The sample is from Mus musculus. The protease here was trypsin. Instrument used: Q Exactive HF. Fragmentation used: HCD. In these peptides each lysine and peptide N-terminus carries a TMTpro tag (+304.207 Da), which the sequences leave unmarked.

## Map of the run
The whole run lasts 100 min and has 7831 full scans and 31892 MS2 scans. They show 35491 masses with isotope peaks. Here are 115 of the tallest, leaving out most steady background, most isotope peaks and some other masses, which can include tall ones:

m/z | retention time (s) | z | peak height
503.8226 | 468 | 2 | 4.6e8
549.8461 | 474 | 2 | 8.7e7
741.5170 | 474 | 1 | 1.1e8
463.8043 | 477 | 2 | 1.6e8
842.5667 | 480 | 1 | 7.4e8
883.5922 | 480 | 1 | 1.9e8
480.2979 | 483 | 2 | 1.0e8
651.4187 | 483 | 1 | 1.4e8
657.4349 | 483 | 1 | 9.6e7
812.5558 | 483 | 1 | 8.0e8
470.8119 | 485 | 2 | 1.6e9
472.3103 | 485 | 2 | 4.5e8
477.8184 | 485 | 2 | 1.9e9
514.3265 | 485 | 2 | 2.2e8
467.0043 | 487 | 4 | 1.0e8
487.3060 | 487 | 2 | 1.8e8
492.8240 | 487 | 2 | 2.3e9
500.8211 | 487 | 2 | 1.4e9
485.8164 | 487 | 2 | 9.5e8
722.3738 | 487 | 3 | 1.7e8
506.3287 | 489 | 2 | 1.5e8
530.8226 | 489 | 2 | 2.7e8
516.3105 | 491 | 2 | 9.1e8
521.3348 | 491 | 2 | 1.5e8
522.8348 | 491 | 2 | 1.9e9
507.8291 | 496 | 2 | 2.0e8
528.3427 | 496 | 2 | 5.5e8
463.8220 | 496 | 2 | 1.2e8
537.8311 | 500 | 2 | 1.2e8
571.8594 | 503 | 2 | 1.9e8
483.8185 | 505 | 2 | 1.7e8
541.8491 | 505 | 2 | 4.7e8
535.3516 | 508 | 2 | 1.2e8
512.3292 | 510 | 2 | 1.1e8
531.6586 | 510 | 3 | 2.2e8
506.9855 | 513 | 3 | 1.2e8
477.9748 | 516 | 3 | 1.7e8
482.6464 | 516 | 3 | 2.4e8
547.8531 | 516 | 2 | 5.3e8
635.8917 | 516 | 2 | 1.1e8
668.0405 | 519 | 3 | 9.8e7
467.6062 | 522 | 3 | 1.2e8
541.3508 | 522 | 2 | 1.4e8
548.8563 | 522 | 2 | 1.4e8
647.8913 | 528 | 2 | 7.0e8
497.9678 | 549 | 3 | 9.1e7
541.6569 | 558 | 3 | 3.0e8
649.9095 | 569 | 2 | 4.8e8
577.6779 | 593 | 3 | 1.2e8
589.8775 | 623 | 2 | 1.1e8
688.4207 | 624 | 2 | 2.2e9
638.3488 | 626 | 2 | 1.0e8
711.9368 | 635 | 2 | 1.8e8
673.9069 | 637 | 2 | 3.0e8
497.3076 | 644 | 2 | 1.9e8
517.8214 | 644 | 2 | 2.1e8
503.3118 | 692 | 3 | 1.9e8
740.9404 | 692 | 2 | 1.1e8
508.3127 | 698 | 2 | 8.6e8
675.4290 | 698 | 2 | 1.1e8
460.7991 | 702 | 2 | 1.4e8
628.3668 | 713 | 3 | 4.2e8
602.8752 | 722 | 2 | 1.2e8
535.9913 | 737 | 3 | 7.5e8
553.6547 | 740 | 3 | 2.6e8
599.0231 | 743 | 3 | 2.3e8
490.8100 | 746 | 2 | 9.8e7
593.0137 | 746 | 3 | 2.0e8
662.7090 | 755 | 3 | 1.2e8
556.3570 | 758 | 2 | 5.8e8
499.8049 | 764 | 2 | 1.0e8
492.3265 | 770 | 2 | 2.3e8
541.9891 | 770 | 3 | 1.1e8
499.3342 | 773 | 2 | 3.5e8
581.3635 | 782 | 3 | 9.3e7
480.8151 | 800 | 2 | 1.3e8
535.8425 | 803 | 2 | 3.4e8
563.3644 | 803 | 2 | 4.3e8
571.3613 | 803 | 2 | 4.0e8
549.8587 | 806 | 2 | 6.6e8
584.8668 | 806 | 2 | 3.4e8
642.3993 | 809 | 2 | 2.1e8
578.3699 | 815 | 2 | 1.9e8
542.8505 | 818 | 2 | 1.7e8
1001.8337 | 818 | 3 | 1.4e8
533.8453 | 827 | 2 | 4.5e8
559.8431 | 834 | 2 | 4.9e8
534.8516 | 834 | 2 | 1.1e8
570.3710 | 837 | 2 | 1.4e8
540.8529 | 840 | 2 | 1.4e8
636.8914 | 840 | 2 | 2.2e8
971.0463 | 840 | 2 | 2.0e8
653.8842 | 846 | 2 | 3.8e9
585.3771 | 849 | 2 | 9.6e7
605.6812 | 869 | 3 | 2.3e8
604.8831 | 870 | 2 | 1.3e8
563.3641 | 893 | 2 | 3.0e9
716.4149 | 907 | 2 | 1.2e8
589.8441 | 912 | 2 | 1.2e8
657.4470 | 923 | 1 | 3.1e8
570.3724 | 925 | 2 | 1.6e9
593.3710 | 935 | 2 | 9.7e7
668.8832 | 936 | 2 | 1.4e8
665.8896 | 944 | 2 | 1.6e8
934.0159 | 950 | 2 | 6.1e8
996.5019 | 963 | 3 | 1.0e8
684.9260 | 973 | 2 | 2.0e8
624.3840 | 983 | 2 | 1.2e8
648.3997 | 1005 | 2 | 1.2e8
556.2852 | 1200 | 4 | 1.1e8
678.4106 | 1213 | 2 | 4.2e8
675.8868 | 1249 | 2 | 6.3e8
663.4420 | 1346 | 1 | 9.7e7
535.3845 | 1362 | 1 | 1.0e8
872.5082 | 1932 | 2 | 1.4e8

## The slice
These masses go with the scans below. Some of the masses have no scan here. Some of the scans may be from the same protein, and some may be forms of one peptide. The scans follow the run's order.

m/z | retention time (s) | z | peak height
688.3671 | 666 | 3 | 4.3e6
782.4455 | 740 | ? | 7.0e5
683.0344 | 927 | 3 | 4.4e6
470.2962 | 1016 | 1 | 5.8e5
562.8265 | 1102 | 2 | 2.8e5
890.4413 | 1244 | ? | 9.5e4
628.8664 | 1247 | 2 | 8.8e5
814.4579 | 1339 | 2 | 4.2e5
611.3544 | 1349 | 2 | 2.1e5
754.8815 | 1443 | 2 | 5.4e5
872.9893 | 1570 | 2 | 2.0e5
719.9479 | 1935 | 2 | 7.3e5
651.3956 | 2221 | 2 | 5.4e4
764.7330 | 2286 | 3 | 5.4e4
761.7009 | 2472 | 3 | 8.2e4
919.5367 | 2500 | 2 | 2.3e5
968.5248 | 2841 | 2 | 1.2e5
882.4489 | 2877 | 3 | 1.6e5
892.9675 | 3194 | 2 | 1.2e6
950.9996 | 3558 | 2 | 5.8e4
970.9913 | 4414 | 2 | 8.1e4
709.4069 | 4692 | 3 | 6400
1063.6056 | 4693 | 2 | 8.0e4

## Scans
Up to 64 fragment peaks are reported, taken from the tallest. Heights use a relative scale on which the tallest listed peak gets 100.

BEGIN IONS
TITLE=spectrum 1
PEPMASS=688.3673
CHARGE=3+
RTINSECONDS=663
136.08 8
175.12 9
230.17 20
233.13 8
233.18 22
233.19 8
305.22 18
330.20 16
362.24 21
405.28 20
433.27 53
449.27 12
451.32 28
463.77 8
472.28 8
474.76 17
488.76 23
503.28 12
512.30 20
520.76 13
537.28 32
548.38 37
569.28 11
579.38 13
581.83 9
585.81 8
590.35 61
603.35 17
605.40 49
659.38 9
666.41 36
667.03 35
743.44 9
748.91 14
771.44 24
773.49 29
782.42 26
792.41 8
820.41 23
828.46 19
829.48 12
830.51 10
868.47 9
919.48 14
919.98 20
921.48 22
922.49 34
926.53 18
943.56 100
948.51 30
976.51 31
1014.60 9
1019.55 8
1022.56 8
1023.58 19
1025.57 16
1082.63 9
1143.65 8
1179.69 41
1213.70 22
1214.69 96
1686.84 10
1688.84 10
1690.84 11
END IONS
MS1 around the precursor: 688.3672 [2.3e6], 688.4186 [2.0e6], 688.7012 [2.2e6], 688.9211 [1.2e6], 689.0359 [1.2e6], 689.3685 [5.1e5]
Match: M(+15.99)DSTEPPYSQKR
Match probability: 0.90
Ions assigned: 136.08: Y immonium, 175.12: y1, 305.22: cleaved tag, 503.28: b2-CH4SO, 581.83: y7-NH3++, 590.35: y7++, 667.03: precursor-CH4SO+++, 748.91: y10++, 820.41: b5-CH4SO, 1082.63: y6, 1179.69: y7

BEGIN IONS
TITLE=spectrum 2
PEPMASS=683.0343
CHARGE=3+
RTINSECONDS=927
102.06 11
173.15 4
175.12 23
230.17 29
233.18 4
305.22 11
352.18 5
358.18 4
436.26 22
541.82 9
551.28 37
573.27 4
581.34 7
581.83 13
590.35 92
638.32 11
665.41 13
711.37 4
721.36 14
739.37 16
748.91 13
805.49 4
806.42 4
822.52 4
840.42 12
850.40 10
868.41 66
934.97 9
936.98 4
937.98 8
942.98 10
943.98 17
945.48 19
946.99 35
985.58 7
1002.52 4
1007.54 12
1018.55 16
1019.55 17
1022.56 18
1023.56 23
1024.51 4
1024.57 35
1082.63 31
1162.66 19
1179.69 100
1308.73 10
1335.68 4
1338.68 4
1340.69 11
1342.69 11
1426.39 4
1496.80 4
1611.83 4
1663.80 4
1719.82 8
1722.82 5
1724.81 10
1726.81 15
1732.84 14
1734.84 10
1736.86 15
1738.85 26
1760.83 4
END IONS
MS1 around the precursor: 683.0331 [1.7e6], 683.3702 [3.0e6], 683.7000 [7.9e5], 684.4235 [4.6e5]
Against scan 1, this peptide measures about 16.00 Da lighter. Recurring here: scan 1's y1, y6, y7, y7++ and y10++.
Match: MDSTEPPYSQKR
Match probability: 0.99
Ions assigned: 102.06: E immonium, 175.12: y1, 305.22: cleaved tag, 358.18: PPY internal, 436.26: b1, 541.82: y6++, 551.28: b2, 573.27: PPYSQ internal, 581.34: y7-H2O++, 581.83: y7-NH3++, 590.35: y7++, 638.32: b3, 711.37: a4, 721.36: b4-H2O, 739.37: b4, 748.91: y10++, 805.49: y4-NH3, 806.42: y11++, 822.52: y4, 840.42: a5, 850.40: b5-H2O, 868.41: b5, 985.58: y5, 1082.63: y6, 1162.66: y7-NH3, 1179.69: y7, 1308.73: y8, 1496.80: y10, 1611.83: y11

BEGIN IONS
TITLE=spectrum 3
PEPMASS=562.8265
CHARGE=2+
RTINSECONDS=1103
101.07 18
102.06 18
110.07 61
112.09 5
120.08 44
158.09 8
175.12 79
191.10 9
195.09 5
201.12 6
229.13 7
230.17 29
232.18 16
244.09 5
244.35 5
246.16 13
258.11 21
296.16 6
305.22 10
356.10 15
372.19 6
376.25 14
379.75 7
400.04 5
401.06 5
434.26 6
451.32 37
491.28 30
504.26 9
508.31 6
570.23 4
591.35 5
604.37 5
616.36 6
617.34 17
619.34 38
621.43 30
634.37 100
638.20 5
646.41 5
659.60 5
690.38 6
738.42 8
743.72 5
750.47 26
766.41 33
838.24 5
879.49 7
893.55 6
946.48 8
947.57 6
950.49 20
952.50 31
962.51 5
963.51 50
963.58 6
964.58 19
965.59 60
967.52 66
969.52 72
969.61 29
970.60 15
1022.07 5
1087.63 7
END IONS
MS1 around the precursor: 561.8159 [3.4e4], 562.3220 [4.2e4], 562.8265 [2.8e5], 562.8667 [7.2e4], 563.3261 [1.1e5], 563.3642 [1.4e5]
Match: ADQFIAR
Match probability: 0.99
Ions assigned: 101.07: Q immonium, 112.09: R-NH3 immonium, 120.08: F immonium, 158.09: y1-NH3, 175.12: y1, 229.13: y2-NH3, 246.16: y2, 305.22: cleaved tag, 376.25: b1, 491.28: b2, 591.35: a3, 617.34: y5-NH3, 619.34: b3, 634.37: y5, 738.42: a4, 766.41: b4, 879.49: b5

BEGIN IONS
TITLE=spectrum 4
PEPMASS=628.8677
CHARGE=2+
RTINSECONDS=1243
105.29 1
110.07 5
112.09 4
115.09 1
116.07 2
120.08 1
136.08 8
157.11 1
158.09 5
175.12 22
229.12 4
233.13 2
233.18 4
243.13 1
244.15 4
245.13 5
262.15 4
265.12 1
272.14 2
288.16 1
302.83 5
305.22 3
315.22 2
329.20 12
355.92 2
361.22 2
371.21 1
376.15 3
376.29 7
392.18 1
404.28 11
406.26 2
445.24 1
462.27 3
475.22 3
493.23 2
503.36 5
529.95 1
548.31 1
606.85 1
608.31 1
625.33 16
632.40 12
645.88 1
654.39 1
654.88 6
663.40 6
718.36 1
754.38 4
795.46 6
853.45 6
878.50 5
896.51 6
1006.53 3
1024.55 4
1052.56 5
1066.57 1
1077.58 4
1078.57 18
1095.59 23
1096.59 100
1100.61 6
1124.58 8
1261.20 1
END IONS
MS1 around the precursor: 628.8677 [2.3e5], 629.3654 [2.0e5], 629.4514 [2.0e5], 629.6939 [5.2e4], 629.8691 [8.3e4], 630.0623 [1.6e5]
Match: VVEYTVSR
Match probability: 0.99
Ions assigned: 112.09: R-NH3 immonium, 136.08: Y immonium, 157.11: y1-H2O, 158.09: y1-NH3, 175.12: y1, 245.13: y2-NH3, 262.15: y2, 288.16: TVS internal, 305.22: cleaved tag, 361.22: y3, 376.29: a1, 392.18: VEY internal, 404.28: b1, 445.24: y4-NH3, 462.27: y4, 493.23: VEYT internal, 503.36: b2, 608.31: y5-NH3, 625.33: y5, 632.40: b3, 754.38: y6, 795.46: b4, 853.45: y7, 878.50: b5-H2O, 896.51: b5

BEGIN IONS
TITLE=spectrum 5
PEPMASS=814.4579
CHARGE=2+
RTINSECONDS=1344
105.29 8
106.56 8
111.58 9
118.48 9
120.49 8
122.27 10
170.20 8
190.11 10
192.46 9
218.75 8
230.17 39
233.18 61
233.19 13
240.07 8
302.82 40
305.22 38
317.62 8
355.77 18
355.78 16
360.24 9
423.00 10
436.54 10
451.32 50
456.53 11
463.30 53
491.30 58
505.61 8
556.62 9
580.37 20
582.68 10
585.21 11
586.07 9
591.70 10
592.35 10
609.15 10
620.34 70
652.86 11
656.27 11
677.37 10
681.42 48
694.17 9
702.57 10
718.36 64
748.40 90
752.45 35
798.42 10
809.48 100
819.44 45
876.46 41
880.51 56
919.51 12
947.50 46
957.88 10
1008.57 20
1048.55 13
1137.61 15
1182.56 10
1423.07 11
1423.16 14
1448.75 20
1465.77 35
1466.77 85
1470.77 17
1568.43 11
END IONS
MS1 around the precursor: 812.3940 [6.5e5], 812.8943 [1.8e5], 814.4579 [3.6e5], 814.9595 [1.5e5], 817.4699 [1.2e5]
Match: WEQAGATEK
Match probability: 0.99
Ions assigned: 305.22: cleaved tag, 451.32: y1, 463.30: a1, 491.30: b1, 580.37: y2, 592.35: a2, 620.34: b2, 681.42: y3, 748.40: b3, 752.45: y4, 809.48: y5, 819.44: b4, 876.46: b5, 880.51: y6, 919.51: a6, 947.50: b6, 1008.57: y7, 1048.55: b7, 1137.61: y8

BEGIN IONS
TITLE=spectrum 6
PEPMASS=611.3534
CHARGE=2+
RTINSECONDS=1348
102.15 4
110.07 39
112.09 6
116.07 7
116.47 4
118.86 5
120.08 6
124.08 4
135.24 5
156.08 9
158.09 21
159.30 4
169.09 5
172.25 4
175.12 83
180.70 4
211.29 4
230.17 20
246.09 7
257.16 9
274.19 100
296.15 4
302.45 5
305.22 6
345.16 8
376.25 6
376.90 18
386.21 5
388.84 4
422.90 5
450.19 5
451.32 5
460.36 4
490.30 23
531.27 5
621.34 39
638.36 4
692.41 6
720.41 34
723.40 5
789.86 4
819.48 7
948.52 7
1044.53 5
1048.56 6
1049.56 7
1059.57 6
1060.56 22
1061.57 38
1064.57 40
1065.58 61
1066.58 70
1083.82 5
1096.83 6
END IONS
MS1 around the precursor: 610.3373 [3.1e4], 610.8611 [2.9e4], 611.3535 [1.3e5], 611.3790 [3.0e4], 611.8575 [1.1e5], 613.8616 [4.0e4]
Match: ANMVVEVR
Match probability: 0.99
Ions assigned: 112.09: R-NH3 immonium, 158.09: y1-NH3, 175.12: y1, 246.09: NM internal, 257.16: y2-NH3, 274.19: y2, 305.22: cleaved tag, 345.16: NMV internal, 376.25: b1, 386.21: y3-NH3, 490.30: b2, 621.34: b3, 692.41: a4, 720.41: b4, 819.48: b5, 948.52: b6

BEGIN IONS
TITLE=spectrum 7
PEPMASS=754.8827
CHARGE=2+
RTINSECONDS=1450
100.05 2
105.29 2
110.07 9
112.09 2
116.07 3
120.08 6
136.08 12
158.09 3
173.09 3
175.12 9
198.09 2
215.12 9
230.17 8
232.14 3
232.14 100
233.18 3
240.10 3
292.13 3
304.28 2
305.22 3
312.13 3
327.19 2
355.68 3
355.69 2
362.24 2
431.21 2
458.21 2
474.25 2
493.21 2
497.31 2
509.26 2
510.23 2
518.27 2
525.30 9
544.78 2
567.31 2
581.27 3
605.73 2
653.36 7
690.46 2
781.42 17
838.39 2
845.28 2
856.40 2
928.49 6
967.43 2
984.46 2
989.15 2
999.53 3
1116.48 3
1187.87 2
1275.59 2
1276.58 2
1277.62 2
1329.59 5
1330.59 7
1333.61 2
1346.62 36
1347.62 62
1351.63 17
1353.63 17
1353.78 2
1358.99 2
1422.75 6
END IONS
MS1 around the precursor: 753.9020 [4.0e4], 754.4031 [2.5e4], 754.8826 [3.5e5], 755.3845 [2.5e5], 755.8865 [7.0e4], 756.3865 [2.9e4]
Match: GYQQFAYDGR
Match probability: 0.99
Ions assigned: 112.09: R-NH3 immonium, 120.08: F immonium, 136.08: Y immonium, 158.09: y1-NH3, 175.12: y1, 215.12: y2-NH3, 232.14: y2, 292.13: YQ internal, 305.22: cleaved tag, 362.24: b1, 493.21: y4-NH3, 497.31: a2, 510.23: y4, 525.30: b2, 581.27: y5, 653.36: b3, 781.42: b4, 838.39: y7-H2O, 856.40: y7, 928.49: b5, 967.43: y8-NH3, 984.46: y8, 999.53: b6, 1277.62: b8

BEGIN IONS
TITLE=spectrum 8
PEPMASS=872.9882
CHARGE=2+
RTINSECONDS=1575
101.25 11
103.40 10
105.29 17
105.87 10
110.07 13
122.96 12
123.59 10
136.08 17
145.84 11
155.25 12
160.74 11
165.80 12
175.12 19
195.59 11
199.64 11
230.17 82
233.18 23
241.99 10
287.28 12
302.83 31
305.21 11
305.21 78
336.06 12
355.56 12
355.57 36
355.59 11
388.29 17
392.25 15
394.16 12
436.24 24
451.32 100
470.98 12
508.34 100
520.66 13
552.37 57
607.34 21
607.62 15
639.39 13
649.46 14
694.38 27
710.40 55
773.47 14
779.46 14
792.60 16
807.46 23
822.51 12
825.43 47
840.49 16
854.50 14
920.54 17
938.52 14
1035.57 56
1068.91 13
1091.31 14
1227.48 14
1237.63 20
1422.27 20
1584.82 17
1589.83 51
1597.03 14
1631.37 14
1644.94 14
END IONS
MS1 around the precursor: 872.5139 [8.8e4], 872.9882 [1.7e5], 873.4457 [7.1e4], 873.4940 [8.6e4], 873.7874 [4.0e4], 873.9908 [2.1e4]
Match: SSQSLLDSDGK
Match probability: 0.99
Ions assigned: 305.21: cleaved tag, 392.25: b1, 451.32: y1, 508.34: y2, 607.34: b3, 694.38: b4, 710.40: y4, 779.46: a5, 807.46: b5, 825.43: y5, 920.54: b6, 938.52: y6, 1035.57: b7, 1237.63: b9

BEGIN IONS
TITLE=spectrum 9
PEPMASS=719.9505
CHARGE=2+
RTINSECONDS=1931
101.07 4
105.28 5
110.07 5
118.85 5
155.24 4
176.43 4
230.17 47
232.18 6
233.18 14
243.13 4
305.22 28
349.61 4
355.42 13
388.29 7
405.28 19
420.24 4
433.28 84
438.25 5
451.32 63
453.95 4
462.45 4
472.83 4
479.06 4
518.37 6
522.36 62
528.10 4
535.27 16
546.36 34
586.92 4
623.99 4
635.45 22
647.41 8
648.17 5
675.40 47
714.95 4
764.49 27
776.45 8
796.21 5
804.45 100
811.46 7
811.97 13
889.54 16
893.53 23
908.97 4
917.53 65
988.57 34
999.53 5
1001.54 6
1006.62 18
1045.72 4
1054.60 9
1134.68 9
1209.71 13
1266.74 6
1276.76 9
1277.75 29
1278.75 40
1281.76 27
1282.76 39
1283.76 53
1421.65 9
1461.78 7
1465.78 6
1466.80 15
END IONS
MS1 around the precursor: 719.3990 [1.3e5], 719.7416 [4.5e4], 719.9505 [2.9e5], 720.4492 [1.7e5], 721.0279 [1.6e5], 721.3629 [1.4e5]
Match: QLEELAK
Match probability: 0.90
Ions assigned: 101.07: Q immonium, 243.13: LE internal, 305.22: cleaved tag, 405.28: a1, 433.28: b1, 451.32: y1, 518.37: a2, 522.36: y2, 546.36: b2, 635.45: y3, 647.41: a3, 675.40: b3, 764.49: y4, 776.45: a4, 804.45: b4, 889.54: a5, 893.53: y5, 917.53: b5, 988.57: b6, 1006.62: y6

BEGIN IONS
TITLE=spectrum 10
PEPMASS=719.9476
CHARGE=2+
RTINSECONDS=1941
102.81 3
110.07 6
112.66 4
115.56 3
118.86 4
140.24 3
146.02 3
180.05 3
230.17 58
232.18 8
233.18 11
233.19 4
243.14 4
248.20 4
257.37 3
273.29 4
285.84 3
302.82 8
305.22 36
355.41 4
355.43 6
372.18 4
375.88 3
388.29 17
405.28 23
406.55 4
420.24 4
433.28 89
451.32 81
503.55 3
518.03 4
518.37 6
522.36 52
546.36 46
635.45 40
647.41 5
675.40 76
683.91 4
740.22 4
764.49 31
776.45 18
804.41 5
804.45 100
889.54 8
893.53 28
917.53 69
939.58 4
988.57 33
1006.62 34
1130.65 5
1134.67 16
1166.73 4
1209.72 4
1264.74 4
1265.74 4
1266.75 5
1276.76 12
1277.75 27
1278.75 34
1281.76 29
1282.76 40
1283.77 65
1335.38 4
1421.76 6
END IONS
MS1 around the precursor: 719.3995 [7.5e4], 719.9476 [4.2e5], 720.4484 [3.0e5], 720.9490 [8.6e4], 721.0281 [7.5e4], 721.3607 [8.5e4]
Same precursor as scan 9 and at about the same time. Shared peaks include scan 9's b5, b6, y1, y2, y3, y4, y5 and y6.
Match: QLEELAK
Match probability: 0.90
Ions assigned: 243.14: LE internal, 305.22: cleaved tag, 372.18: LEE internal, 405.28: a1, 433.28: b1, 451.32: y1, 518.37: a2, 522.36: y2, 546.36: b2, 635.45: y3, 647.41: a3, 675.40: b3, 764.49: y4, 776.45: a4, 804.45: b4, 889.54: a5, 893.53: y5, 917.53: b5, 988.57: b6, 1006.62: y6

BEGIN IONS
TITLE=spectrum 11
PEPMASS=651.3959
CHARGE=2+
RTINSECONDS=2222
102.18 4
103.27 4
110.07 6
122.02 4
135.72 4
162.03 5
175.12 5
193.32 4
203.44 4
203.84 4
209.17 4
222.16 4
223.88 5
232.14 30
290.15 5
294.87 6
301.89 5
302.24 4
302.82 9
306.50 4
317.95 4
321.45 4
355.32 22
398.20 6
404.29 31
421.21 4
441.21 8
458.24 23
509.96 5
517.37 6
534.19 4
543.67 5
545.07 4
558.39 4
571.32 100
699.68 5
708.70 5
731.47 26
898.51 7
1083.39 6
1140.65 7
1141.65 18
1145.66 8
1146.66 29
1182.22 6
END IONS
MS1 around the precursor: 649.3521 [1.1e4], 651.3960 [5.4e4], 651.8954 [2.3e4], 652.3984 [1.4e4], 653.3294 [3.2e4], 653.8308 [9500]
Match: VIVDIPEGR
Match probability: 0.99
Ions assigned: 175.12: y1, 232.14: y2, 404.29: b1, 441.21: y4-NH3, 458.24: y4, 517.37: b2, 571.32: y5, 731.47: b4, 898.51: y8

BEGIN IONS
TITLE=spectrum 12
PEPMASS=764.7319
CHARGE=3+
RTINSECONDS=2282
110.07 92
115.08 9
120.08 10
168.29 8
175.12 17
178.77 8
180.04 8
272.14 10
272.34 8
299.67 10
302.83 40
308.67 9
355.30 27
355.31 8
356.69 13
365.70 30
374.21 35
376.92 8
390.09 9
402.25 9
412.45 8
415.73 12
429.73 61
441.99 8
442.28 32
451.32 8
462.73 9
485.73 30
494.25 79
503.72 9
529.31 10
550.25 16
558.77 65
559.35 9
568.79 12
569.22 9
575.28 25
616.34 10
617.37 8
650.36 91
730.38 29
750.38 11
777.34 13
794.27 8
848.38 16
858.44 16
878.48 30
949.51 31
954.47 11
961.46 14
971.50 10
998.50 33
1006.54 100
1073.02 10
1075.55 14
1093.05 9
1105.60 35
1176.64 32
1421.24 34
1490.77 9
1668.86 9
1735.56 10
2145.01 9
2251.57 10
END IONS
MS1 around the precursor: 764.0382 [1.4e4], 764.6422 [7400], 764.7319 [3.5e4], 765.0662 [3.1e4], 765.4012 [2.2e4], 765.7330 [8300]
Match: HSSNQEEAVGALDFTLNR
Match probability: 0.99
Ions assigned: 110.07: H immonium, 120.08: F immonium, 175.12: y1, 272.14: y2-NH3, 299.67: b3-H2O++, 308.67: b3++, 356.69: b4-H2O++, 365.70: b4++, 402.25: y3, 429.73: b5++, 442.28: b1, 485.73: b6-NH3++, 494.25: b6++, 529.31: b2, 550.25: b7-NH3++, 558.77: b7++, 616.34: b3, 650.36: y5, 730.38: b4, 858.44: b5, 878.48: y7, 949.51: y8, 1006.54: y9, 1105.60: y10, 1176.64: y11

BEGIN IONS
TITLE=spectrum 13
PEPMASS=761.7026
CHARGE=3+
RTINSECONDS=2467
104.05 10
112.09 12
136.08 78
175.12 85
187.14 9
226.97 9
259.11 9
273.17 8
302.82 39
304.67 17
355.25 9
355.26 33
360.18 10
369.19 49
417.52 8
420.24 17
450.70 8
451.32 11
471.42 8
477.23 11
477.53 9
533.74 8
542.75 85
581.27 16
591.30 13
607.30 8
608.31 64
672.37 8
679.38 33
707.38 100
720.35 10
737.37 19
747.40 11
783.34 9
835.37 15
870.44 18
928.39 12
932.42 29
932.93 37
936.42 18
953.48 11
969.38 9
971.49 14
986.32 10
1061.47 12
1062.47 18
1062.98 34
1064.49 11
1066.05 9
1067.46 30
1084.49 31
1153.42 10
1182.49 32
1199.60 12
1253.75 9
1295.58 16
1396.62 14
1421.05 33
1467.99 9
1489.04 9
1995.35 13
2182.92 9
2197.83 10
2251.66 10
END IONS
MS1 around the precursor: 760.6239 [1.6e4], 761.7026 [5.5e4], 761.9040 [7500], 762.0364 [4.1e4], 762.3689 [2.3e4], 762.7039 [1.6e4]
Match: DMGVYTLDMTDENYRR
Match probability: 0.99
Ions assigned: 104.05: M immonium, 112.09: R-NH3 immonium, 136.08: Y immonium, 175.12: y1, 304.67: y4++, 360.18: y5-H2O++, 369.19: y5++, 420.24: b1, 477.23: y7++, 533.74: y8-H2O++, 542.75: y8++, 591.30: y4-NH3, 608.31: b3, 679.38: a4, 707.38: b4, 720.35: y5-NH3, 737.37: y5, 835.37: y6-NH3, 870.44: b5, 932.42: y15++, 932.93: y15++ iso1, 936.42: y7-NH3, 953.48: b6-H2O, 971.49: b6, 1067.46: y8-NH3, 1084.49: y8, 1182.49: y9-NH3, 1199.60: b8, 1295.58: y10-NH3, 1396.62: y11-NH3

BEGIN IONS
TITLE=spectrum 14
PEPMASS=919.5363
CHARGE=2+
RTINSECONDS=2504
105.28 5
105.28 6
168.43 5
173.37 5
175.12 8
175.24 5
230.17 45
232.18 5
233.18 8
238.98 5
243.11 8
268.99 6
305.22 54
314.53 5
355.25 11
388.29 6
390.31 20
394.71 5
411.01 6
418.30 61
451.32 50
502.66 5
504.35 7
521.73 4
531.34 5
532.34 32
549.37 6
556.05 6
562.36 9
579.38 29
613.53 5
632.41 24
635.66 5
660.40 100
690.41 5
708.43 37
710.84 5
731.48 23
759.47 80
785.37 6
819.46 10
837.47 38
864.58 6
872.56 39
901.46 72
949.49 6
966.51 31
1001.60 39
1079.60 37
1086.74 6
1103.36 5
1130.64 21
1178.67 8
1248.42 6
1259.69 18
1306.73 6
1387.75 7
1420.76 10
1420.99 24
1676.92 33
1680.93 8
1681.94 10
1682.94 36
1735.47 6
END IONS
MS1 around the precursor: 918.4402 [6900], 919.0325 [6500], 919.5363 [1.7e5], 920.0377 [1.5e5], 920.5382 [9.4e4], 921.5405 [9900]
Match: LNQVLEEEQK
Match probability: 0.99
Ions assigned: 243.11: NQ internal, 305.22: cleaved tag, 390.31: a1, 418.30: b1, 451.32: y1, 504.35: a2, 532.34: b2, 562.36: y2-NH3, 579.38: y2, 632.41: a3, 660.40: b3, 690.41: y3-H2O, 708.43: y3, 731.48: a4, 759.47: b4, 819.46: y4-H2O, 837.47: y4, 872.56: b5, 949.49: y5-NH3, 966.51: y5, 1001.60: b6, 1079.60: y6, 1130.64: b7, 1178.67: y7, 1259.69: b8, 1306.73: y8, 1387.75: b9, 1420.76: y9

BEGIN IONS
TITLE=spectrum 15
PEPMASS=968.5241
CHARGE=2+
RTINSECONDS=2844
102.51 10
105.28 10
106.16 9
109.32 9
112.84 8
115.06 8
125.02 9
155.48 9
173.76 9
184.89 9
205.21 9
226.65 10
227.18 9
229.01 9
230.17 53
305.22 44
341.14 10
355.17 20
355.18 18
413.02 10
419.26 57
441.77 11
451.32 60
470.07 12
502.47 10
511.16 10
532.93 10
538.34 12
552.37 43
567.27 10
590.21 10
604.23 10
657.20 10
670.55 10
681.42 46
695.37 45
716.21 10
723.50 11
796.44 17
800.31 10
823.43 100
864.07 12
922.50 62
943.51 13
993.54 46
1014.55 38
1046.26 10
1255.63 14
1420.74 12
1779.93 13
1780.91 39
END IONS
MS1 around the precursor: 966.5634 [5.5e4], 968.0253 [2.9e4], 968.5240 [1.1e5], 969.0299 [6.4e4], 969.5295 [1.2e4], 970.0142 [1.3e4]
Match: NFEQVAFDETK
Match probability: 0.99
Ions assigned: 305.22: cleaved tag, 419.26: b1, 451.32: y1, 538.34: a2, 552.37: y2, 681.42: y3, 695.37: b3, 796.44: y4, 823.43: b4, 922.50: b5, 943.51: y5, 993.54: b6, 1014.55: y6, 1255.63: b8

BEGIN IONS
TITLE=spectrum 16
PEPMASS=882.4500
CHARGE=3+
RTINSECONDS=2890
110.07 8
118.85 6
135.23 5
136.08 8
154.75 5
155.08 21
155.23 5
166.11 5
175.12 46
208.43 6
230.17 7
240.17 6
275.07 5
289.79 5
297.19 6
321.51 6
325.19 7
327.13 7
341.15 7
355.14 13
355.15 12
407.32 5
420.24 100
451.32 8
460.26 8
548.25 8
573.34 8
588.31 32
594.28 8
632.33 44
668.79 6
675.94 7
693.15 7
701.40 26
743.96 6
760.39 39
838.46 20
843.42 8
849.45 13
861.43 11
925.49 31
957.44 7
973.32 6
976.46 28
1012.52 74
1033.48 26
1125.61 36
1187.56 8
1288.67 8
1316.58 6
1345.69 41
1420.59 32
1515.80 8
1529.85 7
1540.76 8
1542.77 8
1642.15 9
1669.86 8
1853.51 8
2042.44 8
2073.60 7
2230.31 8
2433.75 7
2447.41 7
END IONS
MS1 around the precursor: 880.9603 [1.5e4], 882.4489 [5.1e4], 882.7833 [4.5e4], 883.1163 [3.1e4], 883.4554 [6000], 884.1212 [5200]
Match: DPDQTDGPGLGYLSSHIANVER
Match probability: 0.99
Ions assigned: 110.07: H immonium, 136.08: Y immonium, 155.08: GP internal, 175.12: y1, 325.19: GPGL internal, 327.13: DGPG internal, 341.15: PDQ internal, 420.24: b1, 588.31: y5, 632.33: b3, 701.40: y6, 760.39: b4, 838.46: y7, 843.42: b5-H2O, 861.43: b5, 925.49: y8, 976.46: b6, 1012.52: y9, 1033.48: b7, 1125.61: y10, 1187.56: b9, 1288.67: y11, 1345.69: y12, 1515.80: y14, 1669.86: y16

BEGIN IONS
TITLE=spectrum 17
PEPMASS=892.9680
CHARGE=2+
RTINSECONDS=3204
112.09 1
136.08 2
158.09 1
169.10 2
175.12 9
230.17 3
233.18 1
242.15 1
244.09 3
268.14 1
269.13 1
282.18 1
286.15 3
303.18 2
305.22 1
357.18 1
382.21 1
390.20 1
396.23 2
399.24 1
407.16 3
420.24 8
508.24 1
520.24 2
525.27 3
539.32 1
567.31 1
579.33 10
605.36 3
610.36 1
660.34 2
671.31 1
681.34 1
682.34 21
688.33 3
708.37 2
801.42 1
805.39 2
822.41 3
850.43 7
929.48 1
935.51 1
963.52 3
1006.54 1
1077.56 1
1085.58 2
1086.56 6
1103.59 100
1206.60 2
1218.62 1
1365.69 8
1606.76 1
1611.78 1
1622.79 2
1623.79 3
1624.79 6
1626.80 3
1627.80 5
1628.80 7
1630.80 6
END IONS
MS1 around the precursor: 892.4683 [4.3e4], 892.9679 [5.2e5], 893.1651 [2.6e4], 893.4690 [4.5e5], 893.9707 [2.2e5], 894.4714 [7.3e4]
Match: DFDPAINEYLQR
Match probability: 0.99
Ions assigned: 112.09: R-NH3 immonium, 136.08: Y immonium, 158.09: y1-NH3, 169.10: PA internal, 175.12: y1, 242.15: LQ internal, 244.09: NE internal, 282.18: PAI internal, 286.15: y2-NH3, 303.18: y2, 305.22: cleaved tag, 357.18: INE internal, 396.23: PAIN internal, 399.24: y3-NH3, 407.16: NEY internal, 420.24: b1, 520.24: INEY internal, 525.27: PAINE internal, 539.32: a2, 567.31: b2, 579.33: y4, 682.34: b3, 688.33: PAINEY internal, 708.37: y5, 805.39: y6-NH3, 822.41: y6, 850.43: b5, 935.51: y7, 963.52: b6, 1006.54: y8, 1077.56: b7, 1085.58: y9-H2O, 1086.56: y9-NH3, 1103.59: y9, 1206.60: b8, 1218.62: y10, 1365.69: y11

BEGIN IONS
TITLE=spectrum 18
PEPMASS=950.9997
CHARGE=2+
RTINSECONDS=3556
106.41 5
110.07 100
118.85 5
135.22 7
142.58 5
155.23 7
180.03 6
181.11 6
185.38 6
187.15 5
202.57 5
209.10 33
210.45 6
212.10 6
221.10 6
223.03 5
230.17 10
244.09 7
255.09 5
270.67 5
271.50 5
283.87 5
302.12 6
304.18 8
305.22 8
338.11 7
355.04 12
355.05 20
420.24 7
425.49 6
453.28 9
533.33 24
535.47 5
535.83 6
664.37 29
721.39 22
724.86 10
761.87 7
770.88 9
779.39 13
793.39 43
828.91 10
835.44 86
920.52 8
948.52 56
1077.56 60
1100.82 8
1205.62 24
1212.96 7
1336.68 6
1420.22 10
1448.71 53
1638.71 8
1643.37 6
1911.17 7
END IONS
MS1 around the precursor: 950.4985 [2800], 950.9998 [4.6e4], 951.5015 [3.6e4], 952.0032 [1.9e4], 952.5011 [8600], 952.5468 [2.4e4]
Match: DLMGNIEQNEHAII
Match probability: 0.99
Ions assigned: 110.07: H immonium, 181.11: HA-CO internal, 209.10: HA internal, 244.09: NE internal, 305.22: cleaved tag, 420.24: b1, 453.28: y4, 533.33: b2, 664.37: b3, 721.39: b4, 793.39: b11++, 828.91: b12++, 835.44: b5, 920.52: a6, 948.52: b6, 1077.56: b7, 1205.62: b8, 1448.71: b10

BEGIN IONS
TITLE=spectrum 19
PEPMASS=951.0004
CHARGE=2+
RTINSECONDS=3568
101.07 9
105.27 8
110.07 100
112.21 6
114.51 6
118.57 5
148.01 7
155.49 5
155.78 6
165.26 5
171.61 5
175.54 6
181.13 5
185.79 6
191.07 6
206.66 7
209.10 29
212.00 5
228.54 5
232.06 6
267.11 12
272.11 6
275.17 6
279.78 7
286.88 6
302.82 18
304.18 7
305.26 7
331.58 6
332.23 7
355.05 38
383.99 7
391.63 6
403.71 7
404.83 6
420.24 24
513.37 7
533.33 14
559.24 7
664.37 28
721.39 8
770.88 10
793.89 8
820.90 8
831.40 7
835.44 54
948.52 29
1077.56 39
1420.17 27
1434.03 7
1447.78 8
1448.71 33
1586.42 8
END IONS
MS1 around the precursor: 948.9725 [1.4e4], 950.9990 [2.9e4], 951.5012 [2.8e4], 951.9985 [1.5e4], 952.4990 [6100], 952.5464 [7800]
Same precursor as scan 18 and at about the same time. Recurring here: that scan's b1, b2, b3, b4, b5, b6, b7 and b10.
Match: DLMGNIEQNEHAII
Match probability: 0.99
Ions assigned: 101.07: Q immonium, 110.07: H immonium, 209.10: HA internal, 267.11: EH internal, 420.24: b1, 533.33: b2, 664.37: b3, 721.39: b4, 835.44: b5, 948.52: b6, 1077.56: b7, 1448.71: b10

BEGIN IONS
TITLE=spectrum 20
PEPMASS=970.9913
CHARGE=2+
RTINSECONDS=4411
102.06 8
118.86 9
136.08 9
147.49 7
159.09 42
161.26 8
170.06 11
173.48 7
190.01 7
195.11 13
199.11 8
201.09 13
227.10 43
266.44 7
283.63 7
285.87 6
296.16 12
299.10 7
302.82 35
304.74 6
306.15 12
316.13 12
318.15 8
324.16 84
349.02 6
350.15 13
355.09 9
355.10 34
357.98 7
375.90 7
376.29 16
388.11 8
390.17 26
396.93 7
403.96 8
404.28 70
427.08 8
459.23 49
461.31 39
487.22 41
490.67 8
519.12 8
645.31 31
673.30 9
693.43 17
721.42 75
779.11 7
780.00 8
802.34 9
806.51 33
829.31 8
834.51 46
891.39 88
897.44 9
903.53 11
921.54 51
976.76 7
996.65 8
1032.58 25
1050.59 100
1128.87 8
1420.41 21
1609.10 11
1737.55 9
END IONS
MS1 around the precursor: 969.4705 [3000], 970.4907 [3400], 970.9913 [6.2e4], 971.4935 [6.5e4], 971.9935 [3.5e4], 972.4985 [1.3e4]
Match: VGPYISEPPEYWEA
Match probability: 0.90
Ions assigned: 102.06: E immonium, 136.08: Y immonium, 159.09: W immonium, 195.11: PP internal, 199.11: EP-CO internal, 201.09: y2-H2O, 227.10: EP internal, 306.15: EPP-H2O internal, 316.13: WE internal, 318.15: GPY internal, 324.16: EPP internal, 350.15: YW internal, 376.29: a1, 390.17: PEY internal, 404.28: b1, 461.31: b2, 487.22: PPEY internal, 673.30: PPEYW internal, 693.43: a4, 721.42: b4, 802.34: PPEYWE internal, 806.51: a5, 834.51: b5, 891.39: y7, 903.53: b6-H2O, 921.54: b6, 1032.58: b7-H2O, 1050.59: b7

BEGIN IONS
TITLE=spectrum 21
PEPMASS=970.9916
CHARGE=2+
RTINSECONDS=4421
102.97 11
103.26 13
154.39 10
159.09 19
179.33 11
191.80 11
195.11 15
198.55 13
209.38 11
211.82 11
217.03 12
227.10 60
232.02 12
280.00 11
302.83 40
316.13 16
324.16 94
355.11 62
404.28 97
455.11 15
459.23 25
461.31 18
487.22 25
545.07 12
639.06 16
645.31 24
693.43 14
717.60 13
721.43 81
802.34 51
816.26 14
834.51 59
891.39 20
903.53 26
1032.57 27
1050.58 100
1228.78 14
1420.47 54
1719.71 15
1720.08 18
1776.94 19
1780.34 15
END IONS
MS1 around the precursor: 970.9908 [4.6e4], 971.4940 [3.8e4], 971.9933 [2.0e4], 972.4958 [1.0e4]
The same precursor as scan 20 and at about the same time. Recurring here: that scan's b1, b2, b4, b5, b7 and y7.
Match: VGPYISEPPEYWEA
Match probability: 0.90
Ions assigned: 159.09: W immonium, 324.16: EPP internal, 404.28: b1, 461.31: b2, 487.22: PPEY internal, 693.43: a4, 721.43: b4, 802.34: PPEYWE internal, 834.51: b5, 891.39: y7, 903.53: b6-H2O, 1032.57: b7-H2O, 1050.58: b7

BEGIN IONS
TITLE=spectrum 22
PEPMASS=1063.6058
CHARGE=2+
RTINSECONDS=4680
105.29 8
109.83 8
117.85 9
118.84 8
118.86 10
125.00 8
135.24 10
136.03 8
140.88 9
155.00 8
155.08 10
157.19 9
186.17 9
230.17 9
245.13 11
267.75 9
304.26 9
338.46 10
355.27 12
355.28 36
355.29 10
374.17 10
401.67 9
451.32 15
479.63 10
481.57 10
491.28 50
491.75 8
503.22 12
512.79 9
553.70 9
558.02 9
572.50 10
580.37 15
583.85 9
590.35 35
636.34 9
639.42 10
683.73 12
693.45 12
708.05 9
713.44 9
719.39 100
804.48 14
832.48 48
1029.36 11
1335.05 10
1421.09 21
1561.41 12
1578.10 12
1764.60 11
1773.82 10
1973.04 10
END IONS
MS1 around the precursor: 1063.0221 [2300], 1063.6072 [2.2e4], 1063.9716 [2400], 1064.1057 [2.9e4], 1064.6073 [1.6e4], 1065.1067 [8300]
Match: ADVEIPFEEVLEK
Match probability: 0.99
Ions assigned: 374.17: PFE internal, 451.32: y1, 491.28: b2, 503.22: PFEE internal, 580.37: y2, 590.35: b3, 693.45: y3, 719.39: b4, 804.48: a5, 832.48: b5

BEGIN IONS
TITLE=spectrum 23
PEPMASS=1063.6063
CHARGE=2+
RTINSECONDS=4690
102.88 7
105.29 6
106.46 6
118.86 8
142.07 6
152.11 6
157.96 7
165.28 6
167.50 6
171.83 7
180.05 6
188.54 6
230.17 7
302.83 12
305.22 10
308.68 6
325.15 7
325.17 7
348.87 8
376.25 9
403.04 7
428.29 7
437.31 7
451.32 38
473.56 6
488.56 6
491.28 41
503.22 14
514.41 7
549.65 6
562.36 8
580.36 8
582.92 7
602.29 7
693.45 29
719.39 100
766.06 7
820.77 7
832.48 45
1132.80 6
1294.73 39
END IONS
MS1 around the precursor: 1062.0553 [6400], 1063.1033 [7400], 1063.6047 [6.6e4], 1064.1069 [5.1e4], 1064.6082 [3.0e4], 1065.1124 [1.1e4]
The same precursor as scan 22 and at about the same time. The peaks in common include scan 22's b2, b4, b5, y1, y2 and y3.
Match: ADVEIPFEEVLEK
Match probability: 0.99
Ions assigned: 305.22: cleaved tag, 376.25: b1, 451.32: y1, 491.28: b2, 503.22: PFEE internal, 562.36: a3, 580.36: y2, 602.29: PFEEV internal, 693.45: y3, 719.39: b4, 832.48: b5, 1294.73: y8

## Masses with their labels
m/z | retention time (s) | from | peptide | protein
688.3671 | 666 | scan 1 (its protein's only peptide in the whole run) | M(+15.99)DSTEPPYSQKR | Eef1a1 (rests on one peptide)
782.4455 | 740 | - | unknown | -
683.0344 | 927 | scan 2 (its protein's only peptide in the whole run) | MDSTEPPYSQKR | Eef1a1 (rests on one peptide)
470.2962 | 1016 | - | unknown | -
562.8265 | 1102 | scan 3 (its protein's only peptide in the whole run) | ADQFIAR | Rnf213 (rests on one peptide)
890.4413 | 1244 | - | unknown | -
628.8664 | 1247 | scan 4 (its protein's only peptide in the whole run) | VVEYTVSR | Hhip (rests on one peptide)
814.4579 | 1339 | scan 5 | WEQAGATEK | H2-Q4
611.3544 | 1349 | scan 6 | ANMVVEVR | Sec16a
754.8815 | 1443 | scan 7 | GYQQFAYDGR | H2-Q4
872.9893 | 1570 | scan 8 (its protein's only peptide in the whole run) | SSQSLLDSDGK | Anti-acid phosphatase variable light chain 11 (A2MY50) (rests on one peptide)
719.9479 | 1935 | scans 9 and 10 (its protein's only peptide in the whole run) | QLEELAK | Gss (rests on one peptide)
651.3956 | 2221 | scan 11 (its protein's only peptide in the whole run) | VIVDIPEGR | Sh3d19 (rests on one peptide)
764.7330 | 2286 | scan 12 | HSSNQEEAVGALDFTLNR | Sec16a
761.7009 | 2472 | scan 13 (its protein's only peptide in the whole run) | DMGVYTLDMTDENYRR | Ceacam1 (rests on one peptide)
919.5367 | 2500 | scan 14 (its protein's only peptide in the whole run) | LNQVLEEEQK | Coq9 (rests on one peptide)
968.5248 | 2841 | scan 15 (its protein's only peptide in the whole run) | NFEQVAFDETK | Pdia2 (rests on one peptide)
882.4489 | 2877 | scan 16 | DPDQTDGPGLGYLSSHIANVER | Gsn
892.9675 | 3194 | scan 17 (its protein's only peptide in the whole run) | DFDPAINEYLQR | Fbp1 (rests on one peptide)
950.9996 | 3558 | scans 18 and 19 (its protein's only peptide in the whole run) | DLMGNIEQNEHAII | Mrc1 (rests on one peptide)
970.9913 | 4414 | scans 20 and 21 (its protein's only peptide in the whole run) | VGPYISEPPEYWEA | Tgtp1 (rests on one peptide)
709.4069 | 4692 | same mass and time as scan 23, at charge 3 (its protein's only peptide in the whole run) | ADVEIPFEEVLEK | Wfs1 (rests on one peptide)
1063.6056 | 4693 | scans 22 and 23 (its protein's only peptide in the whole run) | ADVEIPFEEVLEK | Wfs1 (rests on one peptide)

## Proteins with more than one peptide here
- Scans 5 and 7: 2 peptides of Histocompatibility 2, Q region locus 4 (H2-Q4, Q8HWB2). These scans cover residues 161-170 and 196-204 of its 354 residues.
- Scans 6 and 12: 2 peptides of Protein transport protein Sec16A (Sec16a, E9QAT4). These scans cover residues 651-658 and 1001-1018 of its 2357 residues.